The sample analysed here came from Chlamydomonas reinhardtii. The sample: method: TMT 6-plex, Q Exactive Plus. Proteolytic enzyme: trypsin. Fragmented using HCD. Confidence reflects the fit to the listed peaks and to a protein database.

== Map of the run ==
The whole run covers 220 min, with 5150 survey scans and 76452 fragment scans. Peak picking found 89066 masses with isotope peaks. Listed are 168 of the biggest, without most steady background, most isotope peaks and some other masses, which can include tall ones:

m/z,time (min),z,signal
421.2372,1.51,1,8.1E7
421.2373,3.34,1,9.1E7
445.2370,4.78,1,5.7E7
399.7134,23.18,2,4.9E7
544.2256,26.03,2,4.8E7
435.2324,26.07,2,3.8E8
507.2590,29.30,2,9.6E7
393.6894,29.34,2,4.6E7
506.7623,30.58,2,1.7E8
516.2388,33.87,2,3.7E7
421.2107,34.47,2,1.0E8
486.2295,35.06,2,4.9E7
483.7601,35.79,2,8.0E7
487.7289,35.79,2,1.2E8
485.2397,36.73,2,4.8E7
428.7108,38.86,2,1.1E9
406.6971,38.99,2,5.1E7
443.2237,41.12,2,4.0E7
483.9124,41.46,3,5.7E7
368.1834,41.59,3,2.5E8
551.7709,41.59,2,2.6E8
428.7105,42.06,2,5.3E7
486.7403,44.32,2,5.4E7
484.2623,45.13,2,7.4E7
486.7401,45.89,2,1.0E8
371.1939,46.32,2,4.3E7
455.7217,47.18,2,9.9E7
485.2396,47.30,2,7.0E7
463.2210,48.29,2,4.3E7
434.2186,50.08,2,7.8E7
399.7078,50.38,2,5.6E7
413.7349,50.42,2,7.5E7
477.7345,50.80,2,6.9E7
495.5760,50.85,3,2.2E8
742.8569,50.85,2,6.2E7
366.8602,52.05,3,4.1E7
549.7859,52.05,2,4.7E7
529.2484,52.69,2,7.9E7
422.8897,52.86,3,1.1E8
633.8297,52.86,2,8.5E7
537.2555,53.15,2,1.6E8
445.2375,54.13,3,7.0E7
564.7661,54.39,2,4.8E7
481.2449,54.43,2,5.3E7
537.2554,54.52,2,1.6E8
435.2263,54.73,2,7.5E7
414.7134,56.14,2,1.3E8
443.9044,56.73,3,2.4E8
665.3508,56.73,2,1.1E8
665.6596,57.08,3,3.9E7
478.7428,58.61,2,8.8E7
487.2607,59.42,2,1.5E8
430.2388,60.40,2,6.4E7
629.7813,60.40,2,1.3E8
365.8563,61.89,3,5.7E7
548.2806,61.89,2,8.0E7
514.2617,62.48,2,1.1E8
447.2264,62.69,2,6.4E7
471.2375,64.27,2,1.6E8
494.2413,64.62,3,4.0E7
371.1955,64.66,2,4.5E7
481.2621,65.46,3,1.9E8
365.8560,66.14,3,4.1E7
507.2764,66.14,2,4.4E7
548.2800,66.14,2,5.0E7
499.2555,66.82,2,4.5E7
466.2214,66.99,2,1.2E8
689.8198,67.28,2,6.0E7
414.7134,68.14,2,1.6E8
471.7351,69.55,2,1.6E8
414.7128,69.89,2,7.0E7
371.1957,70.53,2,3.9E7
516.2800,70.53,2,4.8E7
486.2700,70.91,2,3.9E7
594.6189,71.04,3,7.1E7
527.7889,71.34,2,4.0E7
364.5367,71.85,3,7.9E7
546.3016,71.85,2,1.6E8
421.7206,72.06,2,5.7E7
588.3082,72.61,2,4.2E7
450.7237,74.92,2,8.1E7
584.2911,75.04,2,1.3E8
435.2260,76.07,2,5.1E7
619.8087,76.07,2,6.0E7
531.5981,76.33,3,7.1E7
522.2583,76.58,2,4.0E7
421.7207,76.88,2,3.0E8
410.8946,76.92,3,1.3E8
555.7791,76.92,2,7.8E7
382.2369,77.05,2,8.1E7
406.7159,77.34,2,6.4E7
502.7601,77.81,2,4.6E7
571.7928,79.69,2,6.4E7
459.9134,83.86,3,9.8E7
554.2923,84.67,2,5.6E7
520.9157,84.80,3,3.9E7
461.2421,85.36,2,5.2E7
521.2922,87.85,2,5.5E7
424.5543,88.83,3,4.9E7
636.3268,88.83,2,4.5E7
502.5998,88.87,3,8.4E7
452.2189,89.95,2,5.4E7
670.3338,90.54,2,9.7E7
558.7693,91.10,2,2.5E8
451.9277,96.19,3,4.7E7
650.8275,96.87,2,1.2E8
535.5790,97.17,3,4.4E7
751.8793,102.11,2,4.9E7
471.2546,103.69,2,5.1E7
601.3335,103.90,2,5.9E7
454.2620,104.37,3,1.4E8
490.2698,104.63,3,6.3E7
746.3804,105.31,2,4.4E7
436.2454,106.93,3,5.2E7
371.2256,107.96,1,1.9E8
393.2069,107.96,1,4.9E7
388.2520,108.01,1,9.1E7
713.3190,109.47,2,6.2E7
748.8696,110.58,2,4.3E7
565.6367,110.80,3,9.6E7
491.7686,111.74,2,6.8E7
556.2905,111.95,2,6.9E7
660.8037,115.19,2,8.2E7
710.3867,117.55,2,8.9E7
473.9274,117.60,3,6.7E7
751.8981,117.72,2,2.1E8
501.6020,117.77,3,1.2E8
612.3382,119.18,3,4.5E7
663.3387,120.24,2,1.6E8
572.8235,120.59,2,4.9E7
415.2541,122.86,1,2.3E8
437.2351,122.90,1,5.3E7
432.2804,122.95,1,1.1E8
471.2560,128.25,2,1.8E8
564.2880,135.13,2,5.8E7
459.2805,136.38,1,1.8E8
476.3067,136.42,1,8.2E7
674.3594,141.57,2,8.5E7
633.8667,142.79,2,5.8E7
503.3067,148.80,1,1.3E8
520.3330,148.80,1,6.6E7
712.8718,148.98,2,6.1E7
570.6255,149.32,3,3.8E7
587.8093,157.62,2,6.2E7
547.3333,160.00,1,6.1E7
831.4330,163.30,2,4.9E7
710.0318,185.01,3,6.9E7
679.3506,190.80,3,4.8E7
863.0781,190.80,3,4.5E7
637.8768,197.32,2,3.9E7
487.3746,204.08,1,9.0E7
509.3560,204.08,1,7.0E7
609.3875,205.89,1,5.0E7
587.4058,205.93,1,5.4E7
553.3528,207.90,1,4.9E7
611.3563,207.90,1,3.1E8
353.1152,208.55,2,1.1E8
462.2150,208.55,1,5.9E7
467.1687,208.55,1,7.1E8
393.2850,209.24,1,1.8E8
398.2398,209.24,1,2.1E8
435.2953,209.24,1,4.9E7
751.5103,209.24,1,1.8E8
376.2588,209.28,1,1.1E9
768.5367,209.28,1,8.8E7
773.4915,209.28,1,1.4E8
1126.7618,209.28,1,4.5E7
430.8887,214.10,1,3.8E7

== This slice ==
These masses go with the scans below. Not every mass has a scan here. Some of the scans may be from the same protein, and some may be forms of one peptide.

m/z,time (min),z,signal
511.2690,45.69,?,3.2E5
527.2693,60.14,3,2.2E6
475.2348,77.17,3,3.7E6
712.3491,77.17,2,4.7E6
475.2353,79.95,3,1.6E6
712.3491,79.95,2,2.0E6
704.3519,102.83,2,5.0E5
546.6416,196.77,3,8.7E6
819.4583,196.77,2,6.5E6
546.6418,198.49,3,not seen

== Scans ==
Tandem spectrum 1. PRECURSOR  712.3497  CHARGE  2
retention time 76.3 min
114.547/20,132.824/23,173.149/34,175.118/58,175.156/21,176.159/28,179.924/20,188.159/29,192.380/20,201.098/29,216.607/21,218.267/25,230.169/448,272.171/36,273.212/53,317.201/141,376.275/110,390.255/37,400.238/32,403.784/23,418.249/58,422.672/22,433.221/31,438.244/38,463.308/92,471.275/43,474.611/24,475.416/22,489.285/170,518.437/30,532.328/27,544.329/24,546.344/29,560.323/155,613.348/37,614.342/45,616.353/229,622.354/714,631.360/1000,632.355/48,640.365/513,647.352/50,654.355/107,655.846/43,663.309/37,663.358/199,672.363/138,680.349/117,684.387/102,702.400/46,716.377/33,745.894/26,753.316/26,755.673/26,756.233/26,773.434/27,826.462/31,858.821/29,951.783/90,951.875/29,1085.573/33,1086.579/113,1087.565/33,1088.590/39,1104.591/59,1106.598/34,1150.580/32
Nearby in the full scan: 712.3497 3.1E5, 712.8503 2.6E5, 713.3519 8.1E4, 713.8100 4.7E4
Candidate: (tmt)-STAASS(ph)M(ox)SK(tmt) - highly likely; else (tmt)-STAAS(ph)SM(ox)SK(tmt) - less likely
These differ only in where the modification sits.
Protein: Trichohyalin-plectin-homology domain-containing protein (CHLRE_02g073500v5, A0A2K3DZY8)
Fragment matches (best match):
376.275 → y1
463.308 → y2
317.201 → b1
418.249 → b2
489.285 → b3
560.323 → b4
647.352 → b5
546.344 → y3-CH4SO
400.238 → b2-H2O
471.275 → b3-H2O
716.377 → b6-H3PO4
390.255 → a2
532.328 → a4
663.358 → p-H3PO4 2+
680.349 → p-CH4SO 2+
230.169 → whole tag

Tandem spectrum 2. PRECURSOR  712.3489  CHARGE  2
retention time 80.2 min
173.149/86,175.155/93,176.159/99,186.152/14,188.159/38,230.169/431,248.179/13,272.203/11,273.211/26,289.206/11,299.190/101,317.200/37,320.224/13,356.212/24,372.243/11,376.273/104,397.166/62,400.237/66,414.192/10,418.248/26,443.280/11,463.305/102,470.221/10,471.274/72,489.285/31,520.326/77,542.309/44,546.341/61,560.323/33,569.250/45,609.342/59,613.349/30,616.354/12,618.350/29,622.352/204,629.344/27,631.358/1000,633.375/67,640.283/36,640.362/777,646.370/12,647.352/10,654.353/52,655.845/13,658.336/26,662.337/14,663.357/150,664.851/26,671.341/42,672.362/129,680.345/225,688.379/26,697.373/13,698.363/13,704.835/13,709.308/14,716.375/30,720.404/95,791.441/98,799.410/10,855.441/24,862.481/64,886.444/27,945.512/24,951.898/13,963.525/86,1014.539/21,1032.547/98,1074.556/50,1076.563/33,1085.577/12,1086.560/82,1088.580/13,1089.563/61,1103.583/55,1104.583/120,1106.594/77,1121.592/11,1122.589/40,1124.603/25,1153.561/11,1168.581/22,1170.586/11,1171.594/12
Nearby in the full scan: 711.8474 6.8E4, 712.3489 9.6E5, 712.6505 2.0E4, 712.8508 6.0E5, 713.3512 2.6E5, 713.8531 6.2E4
Candidate: (tmt)-S(ph)TAASSM(ox)SK(tmt) - highly likely; else (tmt)-ST(ph)AASSM(ox)SK(tmt) - less likely
These differ only in where the modification sits.
Protein: Trichohyalin-plectin-homology domain-containing protein (CHLRE_02g073500v5, A0A2K3DZY8)
Fragment matches (best match):
376.273 → y1
463.305 → y2
697.373 → y4
855.441 → y6
397.166 → b1
569.250 → b3
640.283 → b4
546.341 → y3-CH4SO
633.375 → y4-CH4SO
680.345 → y4-NH3
720.404 → y5-CH4SO
791.441 → y6-CH4SO
862.481 → y7-CH4SO
963.525 → y8-CH4SO
400.237 → b2-H3PO4
471.274 → b3-H3PO4
542.309 → b4-H3PO4
629.344 → b5-H3PO4
709.308 → b5-H2O
716.375 → b6-H3PO4
470.221 → a2
663.357 → p-H3PO4 2+
230.169 → whole tag

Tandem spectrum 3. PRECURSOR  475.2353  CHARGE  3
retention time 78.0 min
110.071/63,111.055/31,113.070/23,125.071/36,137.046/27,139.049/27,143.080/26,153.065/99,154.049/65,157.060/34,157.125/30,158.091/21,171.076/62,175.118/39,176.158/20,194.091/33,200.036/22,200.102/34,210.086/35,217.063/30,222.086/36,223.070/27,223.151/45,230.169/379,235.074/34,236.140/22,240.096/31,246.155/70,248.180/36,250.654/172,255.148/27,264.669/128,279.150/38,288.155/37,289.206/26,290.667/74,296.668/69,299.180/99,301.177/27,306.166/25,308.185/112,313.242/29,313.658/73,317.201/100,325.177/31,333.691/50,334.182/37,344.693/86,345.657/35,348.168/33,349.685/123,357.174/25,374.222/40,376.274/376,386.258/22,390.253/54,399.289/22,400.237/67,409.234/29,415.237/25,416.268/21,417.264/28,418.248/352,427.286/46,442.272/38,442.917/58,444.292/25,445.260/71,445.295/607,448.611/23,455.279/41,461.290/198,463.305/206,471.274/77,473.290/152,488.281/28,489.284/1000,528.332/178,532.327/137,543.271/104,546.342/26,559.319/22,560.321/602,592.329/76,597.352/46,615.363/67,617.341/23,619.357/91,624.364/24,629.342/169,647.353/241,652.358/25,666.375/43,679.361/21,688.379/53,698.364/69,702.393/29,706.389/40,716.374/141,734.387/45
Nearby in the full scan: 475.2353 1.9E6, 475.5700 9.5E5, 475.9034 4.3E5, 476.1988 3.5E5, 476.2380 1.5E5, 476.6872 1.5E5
The same neutral mass as scan 1, at another charge, but 2 min later. A modification may sit on another residue here, which would move the fragments between the two sites. Shared peaks include that scan's b1, b2, b3, b4, b5 and y1.
Candidate: (tmt)-STAASSM(ox)S(ph)K(tmt) - almost certain
Protein: Trichohyalin-plectin-homology domain-containing protein (CHLRE_02g073500v5, A0A2K3DZY8)
Fragment matches:
376.274 → y1
543.271 → y2
345.657 → y3 2+
317.201 → b1
418.248 → b2
489.284 → b3
560.321 → b4
647.353 → b5
734.387 → b6
445.295 → y2-H3PO4
223.151 → y2-H3PO4 2+
592.329 → y3-H3PO4
296.668 → y3-H3PO4 2+
313.658 → y3-CH4SO 2+
679.361 → y4-H3PO4
400.237 → b2-H2O
471.274 → b3-H2O
629.342 → b5-H2O
716.374 → b6-H2O
289.206 → a1
390.253 → a2
461.290 → a3
532.327 → a4
619.357 → a5
706.389 → a6
143.080 → internal-AA
217.063 → internal-SM(ox)-H2O
235.074 → internal-SM(ox)
230.169 → whole tag

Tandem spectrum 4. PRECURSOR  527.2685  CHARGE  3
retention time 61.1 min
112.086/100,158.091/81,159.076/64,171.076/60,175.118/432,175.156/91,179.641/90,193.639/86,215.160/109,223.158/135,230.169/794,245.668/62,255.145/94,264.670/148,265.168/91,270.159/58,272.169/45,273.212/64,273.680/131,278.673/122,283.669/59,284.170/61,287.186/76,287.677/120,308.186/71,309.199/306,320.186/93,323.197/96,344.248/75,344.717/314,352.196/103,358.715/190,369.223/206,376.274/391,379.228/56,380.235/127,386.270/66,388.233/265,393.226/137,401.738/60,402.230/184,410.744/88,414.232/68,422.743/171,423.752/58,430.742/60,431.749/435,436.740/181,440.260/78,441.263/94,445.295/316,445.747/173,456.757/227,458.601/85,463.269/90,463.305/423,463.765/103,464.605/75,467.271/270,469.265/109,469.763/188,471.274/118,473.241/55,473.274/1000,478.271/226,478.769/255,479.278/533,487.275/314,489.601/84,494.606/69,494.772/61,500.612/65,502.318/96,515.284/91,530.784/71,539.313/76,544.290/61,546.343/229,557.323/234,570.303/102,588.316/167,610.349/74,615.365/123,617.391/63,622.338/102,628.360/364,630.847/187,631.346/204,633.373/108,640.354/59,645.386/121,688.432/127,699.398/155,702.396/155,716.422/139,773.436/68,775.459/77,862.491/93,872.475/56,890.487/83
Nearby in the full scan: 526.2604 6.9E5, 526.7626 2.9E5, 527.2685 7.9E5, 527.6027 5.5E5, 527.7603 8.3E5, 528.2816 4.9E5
Candidate: (tmt)-RSTAAS(ph)SM(ox)SK(tmt) - about even; else (tmt)-RSTAASS(ph)M(ox)SK(tmt) - about even; else (tmt)-RSTAASSM(ox)S(ph)K(tmt) - less likely
These differ only in where the modification sits.
Protein: Trichohyalin-plectin-homology domain-containing protein (CHLRE_02g073500v5, A0A2K3DZY8)
Fragment matches (best match):
376.274 → y1
463.305 → y2
386.270 → b1
193.639 → b1 2+
287.677 → b3 2+
645.386 → b4
323.197 → b4 2+
716.422 → b5
358.715 → b5 2+
445.295 → y2-H2O
546.343 → y3-CH4SO
633.373 → y4-CH4SO
557.323 → b3-NH3
278.673 → b3-H2O 2+
628.360 → b4-NH3
699.398 → b5-NH3
393.226 → b6-H3PO4 2+
872.475 → b7-H3PO4
436.740 → b7-H3PO4 2+
617.391 → a4
688.432 → a5
494.606 → p-H3PO4 3+
112.086 → imm R-NH3
230.169 → whole tag

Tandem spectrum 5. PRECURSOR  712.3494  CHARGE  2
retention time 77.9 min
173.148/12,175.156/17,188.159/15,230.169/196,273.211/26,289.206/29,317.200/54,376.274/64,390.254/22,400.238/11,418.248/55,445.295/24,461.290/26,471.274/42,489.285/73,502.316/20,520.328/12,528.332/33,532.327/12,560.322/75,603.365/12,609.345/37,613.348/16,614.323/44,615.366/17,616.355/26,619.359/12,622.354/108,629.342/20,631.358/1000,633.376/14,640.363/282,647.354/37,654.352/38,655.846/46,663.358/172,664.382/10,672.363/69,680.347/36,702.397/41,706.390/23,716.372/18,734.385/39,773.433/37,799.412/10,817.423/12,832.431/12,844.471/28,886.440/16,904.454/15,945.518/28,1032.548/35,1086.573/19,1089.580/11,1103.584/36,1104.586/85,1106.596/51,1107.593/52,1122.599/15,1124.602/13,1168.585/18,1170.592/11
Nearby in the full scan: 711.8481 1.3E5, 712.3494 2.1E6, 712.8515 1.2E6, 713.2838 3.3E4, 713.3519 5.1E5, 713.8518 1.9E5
The same neutral mass as scan 3, at another charge and at about the same time. Recurring here: that scan's b1, b2, b3, b4, b5, b6 and y1.
Candidate: (tmt)-STAASSM(ox)S(ph)K(tmt) - highly likely
Protein: Trichohyalin-plectin-homology domain-containing protein (CHLRE_02g073500v5, A0A2K3DZY8)
Fragment matches:
376.274 → y1
317.200 → b1
418.248 → b2
489.285 → b3
560.322 → b4
647.354 → b5
734.385 → b6
445.295 → y2-H3PO4
400.238 → b2-H2O
471.274 → b3-H2O
629.342 → b5-H2O
716.372 → b6-H2O
817.423 → b7-CH4SO
289.206 → a1
390.254 → a2
461.290 → a3
532.327 → a4
619.359 → a5
706.390 → a6
663.358 → p-H3PO4 2+
680.347 → p-CH4SO 2+
230.169 → whole tag

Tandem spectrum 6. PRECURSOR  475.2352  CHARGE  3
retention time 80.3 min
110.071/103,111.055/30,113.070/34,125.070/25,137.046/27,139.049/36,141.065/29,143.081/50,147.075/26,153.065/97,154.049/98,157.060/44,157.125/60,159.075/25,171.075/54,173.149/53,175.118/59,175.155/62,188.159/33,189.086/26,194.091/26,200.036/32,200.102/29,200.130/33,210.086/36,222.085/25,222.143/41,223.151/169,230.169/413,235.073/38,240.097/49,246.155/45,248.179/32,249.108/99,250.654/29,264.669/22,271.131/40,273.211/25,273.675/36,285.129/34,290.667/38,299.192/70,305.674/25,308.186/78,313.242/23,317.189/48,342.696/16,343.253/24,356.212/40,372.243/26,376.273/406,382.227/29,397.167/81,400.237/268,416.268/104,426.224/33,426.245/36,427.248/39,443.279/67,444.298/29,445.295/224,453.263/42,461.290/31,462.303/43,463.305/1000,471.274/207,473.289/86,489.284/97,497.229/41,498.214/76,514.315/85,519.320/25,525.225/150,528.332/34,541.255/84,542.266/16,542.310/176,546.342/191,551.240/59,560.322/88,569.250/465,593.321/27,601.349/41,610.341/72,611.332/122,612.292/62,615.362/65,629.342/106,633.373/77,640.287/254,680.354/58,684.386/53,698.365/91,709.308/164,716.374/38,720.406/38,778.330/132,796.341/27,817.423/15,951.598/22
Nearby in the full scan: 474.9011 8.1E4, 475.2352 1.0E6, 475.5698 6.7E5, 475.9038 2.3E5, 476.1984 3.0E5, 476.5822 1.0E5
The same neutral mass as scan 2, at another charge and at about the same time. Recurring here: scan 2's b1, b3, b4, y1 and y2.
Candidate: (tmt)-S(ph)TAASSM(ox)SK(tmt) - almost certain
Protein: Trichohyalin-plectin-homology domain-containing protein (CHLRE_02g073500v5, A0A2K3DZY8)
Fragment matches:
376.273 → y1
463.305 → y2
610.341 → y3
305.674 → y3 2+
397.167 → b1
498.214 → b2
569.250 → b3
640.287 → b4
445.295 → y2-H2O
223.151 → y2-H2O 2+
546.342 → y3-CH4SO
273.675 → y3-CH4SO 2+
633.373 → y4-CH4SO
720.406 → y5-CH4SO
400.237 → b2-H3PO4
471.274 → b3-H3PO4
551.240 → b3-H2O
542.310 → b4-H3PO4
629.342 → b5-H3PO4
709.308 → b5-H2O
716.374 → b6-H3PO4
796.341 → b6-H2O
541.255 → a3
612.292 → a4
141.065 → internal-AS-H2O
143.081 → internal-AA
159.075 → internal-AS
235.073 → internal-SM(ox)
230.169 → whole tag

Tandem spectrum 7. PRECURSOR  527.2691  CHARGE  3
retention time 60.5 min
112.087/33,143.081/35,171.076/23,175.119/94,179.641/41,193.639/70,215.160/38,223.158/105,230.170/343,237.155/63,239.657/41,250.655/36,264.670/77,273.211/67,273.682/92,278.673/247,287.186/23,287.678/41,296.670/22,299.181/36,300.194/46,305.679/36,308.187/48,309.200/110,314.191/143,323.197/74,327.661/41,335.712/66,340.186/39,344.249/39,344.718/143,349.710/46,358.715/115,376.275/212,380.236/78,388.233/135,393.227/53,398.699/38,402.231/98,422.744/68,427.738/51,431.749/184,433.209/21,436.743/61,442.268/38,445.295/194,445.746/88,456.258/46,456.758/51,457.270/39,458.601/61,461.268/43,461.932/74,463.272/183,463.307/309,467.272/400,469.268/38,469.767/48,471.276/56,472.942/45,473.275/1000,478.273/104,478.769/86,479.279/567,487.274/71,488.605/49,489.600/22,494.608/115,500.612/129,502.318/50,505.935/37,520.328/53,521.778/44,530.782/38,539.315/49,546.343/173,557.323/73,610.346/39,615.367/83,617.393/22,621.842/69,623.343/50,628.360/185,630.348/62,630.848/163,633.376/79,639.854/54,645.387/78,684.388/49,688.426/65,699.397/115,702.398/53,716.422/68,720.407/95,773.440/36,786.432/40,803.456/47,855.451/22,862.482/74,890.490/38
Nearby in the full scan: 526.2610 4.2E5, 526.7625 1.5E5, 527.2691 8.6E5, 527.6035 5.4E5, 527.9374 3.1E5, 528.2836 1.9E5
Compared with scan 1, this peptide measures about 156.10 Da heavier. The peaks in common include scan 1's y1 and y2. Shifted by that mass: that scan's b3 to 645.387 (b4 here), b4 to 716.422 (b5 here), b5 to 803.456 (b6 here).
Candidate: (tmt)-RSTAASS(ph)M(ox)SK(tmt) - more likely than not; else (tmt)-RSTAASSM(ox)S(ph)K(tmt) - less likely
These differ only in where the modification sits.
Protein: Trichohyalin-plectin-homology domain-containing protein (CHLRE_02g073500v5, A0A2K3DZY8)
Fragment matches (best match):
376.275 → y1
463.307 → y2
610.346 → y3
193.639 → b1 2+
237.155 → b2 2+
287.678 → b3 2+
645.387 → b4
323.197 → b4 2+
716.422 → b5
358.715 → b5 2+
803.456 → b6
402.231 → b6 2+
445.295 → y2-H2O
546.343 → y3-CH4SO
296.670 → y3-H2O 2+
340.186 → y4-H3PO4 2+
557.323 → b3-NH3
278.673 → b3-H2O 2+
628.360 → b4-NH3
314.191 → b4-H2O 2+
699.397 → b5-NH3
349.710 → b5-H2O 2+
786.432 → b6-NH3
393.227 → b6-H2O 2+
436.743 → b7-H3PO4 2+
617.393 → a4
688.426 → a5
494.608 → p-H3PO4 3+
505.935 → p-CH4SO 3+
112.087 → imm R-NH3
230.170 → whole tag

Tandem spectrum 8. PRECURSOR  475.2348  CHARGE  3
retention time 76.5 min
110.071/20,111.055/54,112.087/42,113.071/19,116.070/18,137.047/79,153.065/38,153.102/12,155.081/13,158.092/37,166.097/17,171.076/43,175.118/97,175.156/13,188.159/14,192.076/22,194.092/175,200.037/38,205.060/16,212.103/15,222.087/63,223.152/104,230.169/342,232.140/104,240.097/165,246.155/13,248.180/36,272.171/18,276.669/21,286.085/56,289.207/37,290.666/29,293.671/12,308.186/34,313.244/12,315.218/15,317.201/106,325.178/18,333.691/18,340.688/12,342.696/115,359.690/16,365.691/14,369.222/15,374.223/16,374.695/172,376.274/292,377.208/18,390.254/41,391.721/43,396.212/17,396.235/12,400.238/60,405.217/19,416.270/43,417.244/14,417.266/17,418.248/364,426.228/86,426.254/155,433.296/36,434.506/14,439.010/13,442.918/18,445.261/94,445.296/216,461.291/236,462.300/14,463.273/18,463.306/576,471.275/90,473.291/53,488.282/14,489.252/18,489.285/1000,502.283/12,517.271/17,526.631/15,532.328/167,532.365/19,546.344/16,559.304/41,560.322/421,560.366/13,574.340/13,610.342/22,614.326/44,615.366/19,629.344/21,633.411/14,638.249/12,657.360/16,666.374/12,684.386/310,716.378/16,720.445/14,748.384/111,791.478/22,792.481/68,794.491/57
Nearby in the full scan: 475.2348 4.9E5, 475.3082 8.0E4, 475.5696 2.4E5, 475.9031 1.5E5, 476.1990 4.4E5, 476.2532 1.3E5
The same precursor as scan 6, but 4 min earlier. A modification may sit on another residue here, which would move the fragments between the two sites. Recurring here: that scan's y1, y2 and y3.
Candidate: (tmt)-STAASS(ph)M(ox)SK(tmt) - about even; else (tmt)-STAAS(ph)SM(ox)SK(tmt) - about even
These differ only in where the modification sits.
Protein: Trichohyalin-plectin-homology domain-containing protein (CHLRE_02g073500v5, A0A2K3DZY8)
Fragment matches (best match):
376.274 → y1
463.306 → y2
610.342 → y3
317.201 → b1
418.248 → b2
489.285 → b3
560.322 → b4
445.296 → y2-H2O
223.152 → y2-H2O 2+
546.344 → y3-CH4SO
400.238 → b2-H2O
471.275 → b3-H2O
629.344 → b5-H2O
716.378 → b6-H3PO4
289.207 → a1
390.254 → a2
461.291 → a3
532.328 → a4
230.169 → whole tag

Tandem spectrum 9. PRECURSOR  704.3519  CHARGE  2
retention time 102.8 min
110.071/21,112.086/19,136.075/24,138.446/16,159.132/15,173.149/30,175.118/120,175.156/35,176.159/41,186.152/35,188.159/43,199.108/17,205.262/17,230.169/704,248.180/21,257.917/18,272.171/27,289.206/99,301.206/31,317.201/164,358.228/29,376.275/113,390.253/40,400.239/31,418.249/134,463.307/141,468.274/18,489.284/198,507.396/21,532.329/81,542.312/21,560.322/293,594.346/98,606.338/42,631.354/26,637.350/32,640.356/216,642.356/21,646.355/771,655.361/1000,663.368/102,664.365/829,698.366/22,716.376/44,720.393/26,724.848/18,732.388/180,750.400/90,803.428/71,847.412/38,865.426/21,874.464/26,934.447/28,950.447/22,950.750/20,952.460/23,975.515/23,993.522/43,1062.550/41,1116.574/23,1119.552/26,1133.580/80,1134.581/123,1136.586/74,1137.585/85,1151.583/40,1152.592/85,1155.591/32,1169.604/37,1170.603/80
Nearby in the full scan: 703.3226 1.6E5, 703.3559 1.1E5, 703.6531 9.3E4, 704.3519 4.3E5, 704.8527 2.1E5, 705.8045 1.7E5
Against scan 6, this peptide measures about 15.99 Da lighter. The peaks in common include scan 6's y1 and y2. Moved by the same mass: scan 6's y3 to 594.346.
Candidate: (tmt)-STAASS(ph)MSK(tmt) - highly likely; else (tmt)-STAAS(ph)SMSK(tmt) - less likely
These differ only in where the modification sits.
Protein: Trichohyalin-plectin-homology domain-containing protein (CHLRE_02g073500v5, A0A2K3DZY8)
Fragment matches (best match):
376.275 → y1
463.307 → y2
594.346 → y3
317.201 → b1
418.249 → b2
489.284 → b3
560.322 → b4
663.368 → y4-H3PO4
750.400 → y5-H3PO4
993.522 → y8-H3PO4
400.239 → b2-H2O
542.312 → b4-H2O
716.376 → b6-H3PO4
847.412 → b7-H3PO4
934.447 → b8-H3PO4
289.206 → a1
390.253 → a2
532.329 → a4
655.361 → p-H3PO4 2+
230.169 → whole tag

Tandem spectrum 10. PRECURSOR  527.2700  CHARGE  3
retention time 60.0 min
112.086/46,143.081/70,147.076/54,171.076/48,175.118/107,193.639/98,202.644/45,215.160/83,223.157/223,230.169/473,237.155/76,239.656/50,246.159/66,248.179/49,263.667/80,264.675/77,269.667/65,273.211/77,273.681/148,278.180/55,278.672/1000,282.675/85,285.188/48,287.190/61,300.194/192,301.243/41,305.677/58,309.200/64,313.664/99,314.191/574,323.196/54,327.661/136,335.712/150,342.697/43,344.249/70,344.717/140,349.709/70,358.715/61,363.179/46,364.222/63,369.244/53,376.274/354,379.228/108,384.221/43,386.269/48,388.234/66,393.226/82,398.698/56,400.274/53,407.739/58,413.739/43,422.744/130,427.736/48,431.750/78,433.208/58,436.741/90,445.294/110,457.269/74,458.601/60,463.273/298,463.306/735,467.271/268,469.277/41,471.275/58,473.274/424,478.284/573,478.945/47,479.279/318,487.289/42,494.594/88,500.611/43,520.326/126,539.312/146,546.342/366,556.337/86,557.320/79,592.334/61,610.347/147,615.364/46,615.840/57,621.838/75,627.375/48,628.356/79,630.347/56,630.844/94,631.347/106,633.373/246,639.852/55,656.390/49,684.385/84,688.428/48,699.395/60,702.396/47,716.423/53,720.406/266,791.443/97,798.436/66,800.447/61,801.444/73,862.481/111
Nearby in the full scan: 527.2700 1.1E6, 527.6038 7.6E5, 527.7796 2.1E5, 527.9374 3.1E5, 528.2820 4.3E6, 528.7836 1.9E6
Compared with scan 6, this peptide measures about 156.10 Da heavier. The peaks in common include that scan's y1, y2, y3 and y3 2+.
Candidate: (tmt)-RST(ph)AASSM(ox)SK(tmt) - highly likely; else (tmt)-RS(ph)TAASSM(ox)SK(tmt) - less likely
These differ only in where the modification sits.
Protein: Trichohyalin-plectin-homology domain-containing protein (CHLRE_02g073500v5, A0A2K3DZY8)
Fragment matches (best match):
376.274 → y1
463.306 → y2
610.347 → y3
305.677 → y3 2+
386.269 → b1
193.639 → b1 2+
237.155 → b2 2+
327.661 → b3 2+
363.179 → b4 2+
398.698 → b5 2+
445.294 → y2-H2O
546.342 → y3-CH4SO
592.334 → y3-H2O
633.373 → y4-CH4SO
720.406 → y5-CH4SO
791.443 → y6-CH4SO
862.481 → y7-CH4SO
556.337 → b3-H3PO4
278.672 → b3-H3PO4 2+
627.375 → b4-H3PO4
314.191 → b4-H3PO4 2+
349.709 → b5-H3PO4 2+
393.226 → b6-H3PO4 2+
433.208 → b6-H2O 2+
436.741 → b7-H3PO4 2+
112.086 → imm R-NH3
230.169 → whole tag

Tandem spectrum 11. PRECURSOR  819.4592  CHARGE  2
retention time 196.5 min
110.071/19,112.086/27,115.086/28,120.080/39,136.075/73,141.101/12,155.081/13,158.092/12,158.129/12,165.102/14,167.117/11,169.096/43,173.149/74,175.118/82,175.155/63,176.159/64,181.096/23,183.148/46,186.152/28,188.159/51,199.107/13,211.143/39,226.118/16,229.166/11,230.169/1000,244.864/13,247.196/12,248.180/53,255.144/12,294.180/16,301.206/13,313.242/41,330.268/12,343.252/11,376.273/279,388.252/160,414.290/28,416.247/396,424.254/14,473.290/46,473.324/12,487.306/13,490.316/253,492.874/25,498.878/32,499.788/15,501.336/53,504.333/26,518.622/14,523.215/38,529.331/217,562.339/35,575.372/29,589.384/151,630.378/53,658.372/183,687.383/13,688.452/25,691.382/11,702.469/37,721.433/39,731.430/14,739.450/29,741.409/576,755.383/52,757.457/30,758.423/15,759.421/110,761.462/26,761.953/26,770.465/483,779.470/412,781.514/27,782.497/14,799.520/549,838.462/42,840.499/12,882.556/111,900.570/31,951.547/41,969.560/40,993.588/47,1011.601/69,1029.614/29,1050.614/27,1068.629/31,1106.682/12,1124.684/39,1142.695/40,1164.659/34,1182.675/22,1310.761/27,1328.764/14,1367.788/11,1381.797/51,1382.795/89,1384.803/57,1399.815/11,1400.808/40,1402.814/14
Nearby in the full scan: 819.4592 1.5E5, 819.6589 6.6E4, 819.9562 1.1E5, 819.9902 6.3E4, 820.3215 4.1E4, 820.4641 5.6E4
Candidate: (tmt)-WLET(ph)PLVNK(tmt) - almost certain
Protein: Trichohyalin-plectin-homology domain-containing protein (CHLRE_02g073500v5, A0A2K3DZY8)
Fragment matches:
376.273 → y1
490.316 → y2
589.384 → y3
702.469 → y4
799.520 → y5
416.247 → b1
529.331 → b2
658.372 → b3
473.290 → y2-NH3
782.497 → y5-NH3
882.556 → y6-H3PO4
1011.601 → y7-H3PO4
1124.684 → y8-H3PO4
741.409 → b4-H3PO4
838.462 → b5-H3PO4
951.547 → b6-H3PO4
1050.614 → b7-H3PO4
1164.659 → b8-H3PO4
388.252 → a1
501.336 → a2
630.378 → a3
770.465 → p-H3PO4 2+
183.148 → internal-PL-CO
211.143 → internal-PL
424.254 → internal-PLVN
230.169 → whole tag

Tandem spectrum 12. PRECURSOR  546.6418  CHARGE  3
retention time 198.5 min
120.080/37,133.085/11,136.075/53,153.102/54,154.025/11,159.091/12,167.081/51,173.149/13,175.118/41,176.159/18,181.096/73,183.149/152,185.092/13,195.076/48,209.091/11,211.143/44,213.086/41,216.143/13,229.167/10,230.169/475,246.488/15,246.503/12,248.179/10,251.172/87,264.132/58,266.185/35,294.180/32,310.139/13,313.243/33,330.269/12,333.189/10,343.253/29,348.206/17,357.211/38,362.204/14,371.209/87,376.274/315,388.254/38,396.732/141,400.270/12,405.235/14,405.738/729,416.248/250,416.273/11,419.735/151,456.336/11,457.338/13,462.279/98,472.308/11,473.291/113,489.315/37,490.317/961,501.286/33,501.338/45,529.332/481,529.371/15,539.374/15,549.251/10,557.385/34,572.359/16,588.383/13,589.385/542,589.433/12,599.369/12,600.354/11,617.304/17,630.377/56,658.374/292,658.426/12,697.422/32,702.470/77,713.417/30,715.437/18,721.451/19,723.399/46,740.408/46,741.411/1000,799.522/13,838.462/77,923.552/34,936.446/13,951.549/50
The same neutral mass as scan 11, at another charge, but 2 min later. The peaks in common include that scan's b1, b2, b3, y1, y2, y3, y4 and y5.
Candidate: (tmt)-WLET(ph)PLVNK(tmt) - almost certain
Protein: Trichohyalin-plectin-homology domain-containing protein (CHLRE_02g073500v5, A0A2K3DZY8)
Fragment matches:
376.274 → y1
490.317 → y2
589.385 → y3
702.470 → y4
799.522 → y5
416.248 → b1
529.332 → b2
658.374 → b3
936.446 → b5
472.308 → y2-H2O
473.291 → y2-NH3
572.359 → y3-NH3
741.411 → b4-H3PO4
838.462 → b5-H3PO4
951.549 → b6-H3PO4
388.254 → a1
501.338 → a2
630.377 → a3
183.149 → internal-PL-CO
211.143 → internal-PL
159.091 → imm W
230.169 → whole tag

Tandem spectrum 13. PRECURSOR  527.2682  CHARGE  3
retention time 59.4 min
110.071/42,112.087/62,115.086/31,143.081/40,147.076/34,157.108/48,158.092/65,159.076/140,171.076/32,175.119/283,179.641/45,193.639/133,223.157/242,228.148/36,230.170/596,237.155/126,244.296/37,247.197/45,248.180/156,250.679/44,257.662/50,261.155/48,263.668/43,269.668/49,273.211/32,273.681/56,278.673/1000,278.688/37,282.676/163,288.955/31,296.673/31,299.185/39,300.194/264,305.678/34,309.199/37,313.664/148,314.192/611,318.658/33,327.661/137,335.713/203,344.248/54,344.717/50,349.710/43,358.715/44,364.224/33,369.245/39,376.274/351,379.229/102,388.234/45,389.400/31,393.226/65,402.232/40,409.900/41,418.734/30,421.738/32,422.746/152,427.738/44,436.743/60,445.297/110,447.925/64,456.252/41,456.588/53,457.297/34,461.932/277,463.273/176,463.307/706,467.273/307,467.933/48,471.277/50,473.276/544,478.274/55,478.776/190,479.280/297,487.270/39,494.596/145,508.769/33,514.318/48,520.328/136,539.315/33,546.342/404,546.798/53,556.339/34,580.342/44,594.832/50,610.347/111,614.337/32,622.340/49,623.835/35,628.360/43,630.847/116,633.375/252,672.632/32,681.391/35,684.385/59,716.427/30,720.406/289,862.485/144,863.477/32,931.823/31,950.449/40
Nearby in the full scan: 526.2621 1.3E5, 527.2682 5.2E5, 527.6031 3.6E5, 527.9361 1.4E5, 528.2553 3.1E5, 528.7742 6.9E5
Same precursor as scan 10. Shared peaks include scan 10's b1 2+, b2 2+, b3 2+, y1, y2, y3 and y3 2+.
Candidate: (tmt)-RST(ph)AASSM(ox)SK(tmt) - highly likely; else (tmt)-RS(ph)TAASSM(ox)SK(tmt) - less likely
These differ only in where the modification sits.
Protein: Trichohyalin-plectin-homology domain-containing protein (CHLRE_02g073500v5, A0A2K3DZY8)
Fragment matches (best match):
376.274 → y1
463.307 → y2
610.347 → y3
305.678 → y3 2+
193.639 → b1 2+
237.155 → b2 2+
327.661 → b3 2+
445.297 → y2-H2O
546.342 → y3-CH4SO
296.673 → y3-H2O 2+
633.375 → y4-CH4SO
720.406 → y5-CH4SO
862.485 → y7-CH4SO
228.148 → b2-H2O 2+
556.339 → b3-H3PO4
278.673 → b3-H3PO4 2+
318.658 → b3-H2O 2+
314.192 → b4-H3PO4 2+
349.710 → b5-H3PO4 2+
393.226 → b6-H3PO4 2+
436.743 → b7-H3PO4 2+
112.087 → imm R-NH3
230.170 → whole tag

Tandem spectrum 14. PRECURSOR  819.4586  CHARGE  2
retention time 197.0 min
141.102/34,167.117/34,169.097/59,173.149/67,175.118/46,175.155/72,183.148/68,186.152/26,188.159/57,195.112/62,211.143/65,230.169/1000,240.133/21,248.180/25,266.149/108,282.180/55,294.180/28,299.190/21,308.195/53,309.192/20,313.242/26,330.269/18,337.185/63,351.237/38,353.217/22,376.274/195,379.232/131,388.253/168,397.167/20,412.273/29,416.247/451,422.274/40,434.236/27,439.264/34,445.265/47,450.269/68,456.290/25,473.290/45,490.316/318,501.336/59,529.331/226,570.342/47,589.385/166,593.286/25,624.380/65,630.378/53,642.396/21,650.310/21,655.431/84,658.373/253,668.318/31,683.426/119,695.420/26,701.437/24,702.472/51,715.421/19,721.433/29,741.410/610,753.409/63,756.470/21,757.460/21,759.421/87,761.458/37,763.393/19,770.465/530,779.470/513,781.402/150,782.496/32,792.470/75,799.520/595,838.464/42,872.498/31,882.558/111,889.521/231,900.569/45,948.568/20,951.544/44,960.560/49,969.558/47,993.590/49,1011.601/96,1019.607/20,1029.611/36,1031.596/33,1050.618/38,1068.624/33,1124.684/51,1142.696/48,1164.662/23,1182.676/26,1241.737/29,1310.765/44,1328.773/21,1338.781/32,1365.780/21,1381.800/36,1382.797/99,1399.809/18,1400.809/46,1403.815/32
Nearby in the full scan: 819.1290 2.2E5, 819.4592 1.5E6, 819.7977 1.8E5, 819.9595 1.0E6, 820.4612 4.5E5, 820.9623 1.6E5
The same neutral mass as scan 12, at another charge. Recurring here: scan 12's b1, b2, b3, y1, y2, y3, y4 and y5.
Candidate: (tmt)-WLET(ph)PLVNK(tmt) - almost certain
Protein: Trichohyalin-plectin-homology domain-containing protein (CHLRE_02g073500v5, A0A2K3DZY8)
Fragment matches:
376.274 → y1
490.316 → y2
589.385 → y3
702.472 → y4
799.520 → y5
416.247 → b1
529.331 → b2
658.373 → b3
473.290 → y2-NH3
782.496 → y5-NH3
882.558 → y6-H3PO4
1011.601 → y7-H3PO4
1124.684 → y8-H3PO4
741.410 → b4-H3PO4
838.464 → b5-H3PO4
951.544 → b6-H3PO4
1050.618 → b7-H3PO4
1164.662 → b8-H3PO4
388.253 → a1
501.336 → a2
630.378 → a3
770.465 → p-H3PO4 2+
183.148 → internal-PL-CO
211.143 → internal-PL
230.169 → whole tag

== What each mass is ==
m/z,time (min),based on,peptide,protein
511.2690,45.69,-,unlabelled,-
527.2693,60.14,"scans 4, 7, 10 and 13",(tmt)-RST(ph)AASSM(ox)SK(tmt) (site uncertain),Trichohyalin-plectin-homology domain-containing protein (A0A2K3DZY8)
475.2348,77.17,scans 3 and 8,(tmt)-STAASSM(ox)S(ph)K(tmt),Trichohyalin-plectin-homology domain-containing protein (A0A2K3DZY8)
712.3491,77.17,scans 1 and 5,(tmt)-STAASSM(ox)S(ph)K(tmt),Trichohyalin-plectin-homology domain-containing protein (A0A2K3DZY8)
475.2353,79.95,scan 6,(tmt)-S(ph)TAASSM(ox)SK(tmt),Trichohyalin-plectin-homology domain-containing protein (A0A2K3DZY8)
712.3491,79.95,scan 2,(tmt)-S(ph)TAASSM(ox)SK(tmt) (site uncertain),Trichohyalin-plectin-homology domain-containing protein (A0A2K3DZY8)
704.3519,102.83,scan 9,(tmt)-STAASS(ph)MSK(tmt) (site uncertain),Trichohyalin-plectin-homology domain-containing protein (A0A2K3DZY8)
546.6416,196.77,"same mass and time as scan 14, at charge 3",(tmt)-WLET(ph)PLVNK(tmt),Trichohyalin-plectin-homology domain-containing protein (A0A2K3DZY8)
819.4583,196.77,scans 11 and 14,(tmt)-WLET(ph)PLVNK(tmt),Trichohyalin-plectin-homology domain-containing protein (A0A2K3DZY8)
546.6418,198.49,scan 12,(tmt)-WLET(ph)PLVNK(tmt),Trichohyalin-plectin-homology domain-containing protein (A0A2K3DZY8)

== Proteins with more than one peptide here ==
- Scans 1, 2, 3, 4, 5, 6, 7, 8, 9, 10, 11, 12, 13 and 14: 3 peptides of Trichohyalin-plectin-homology domain-containing protein (CHLRE_02g073500v5, A0A2K3DZY8). These scans cover residues 351-359 and 493-502 of its 502 residues.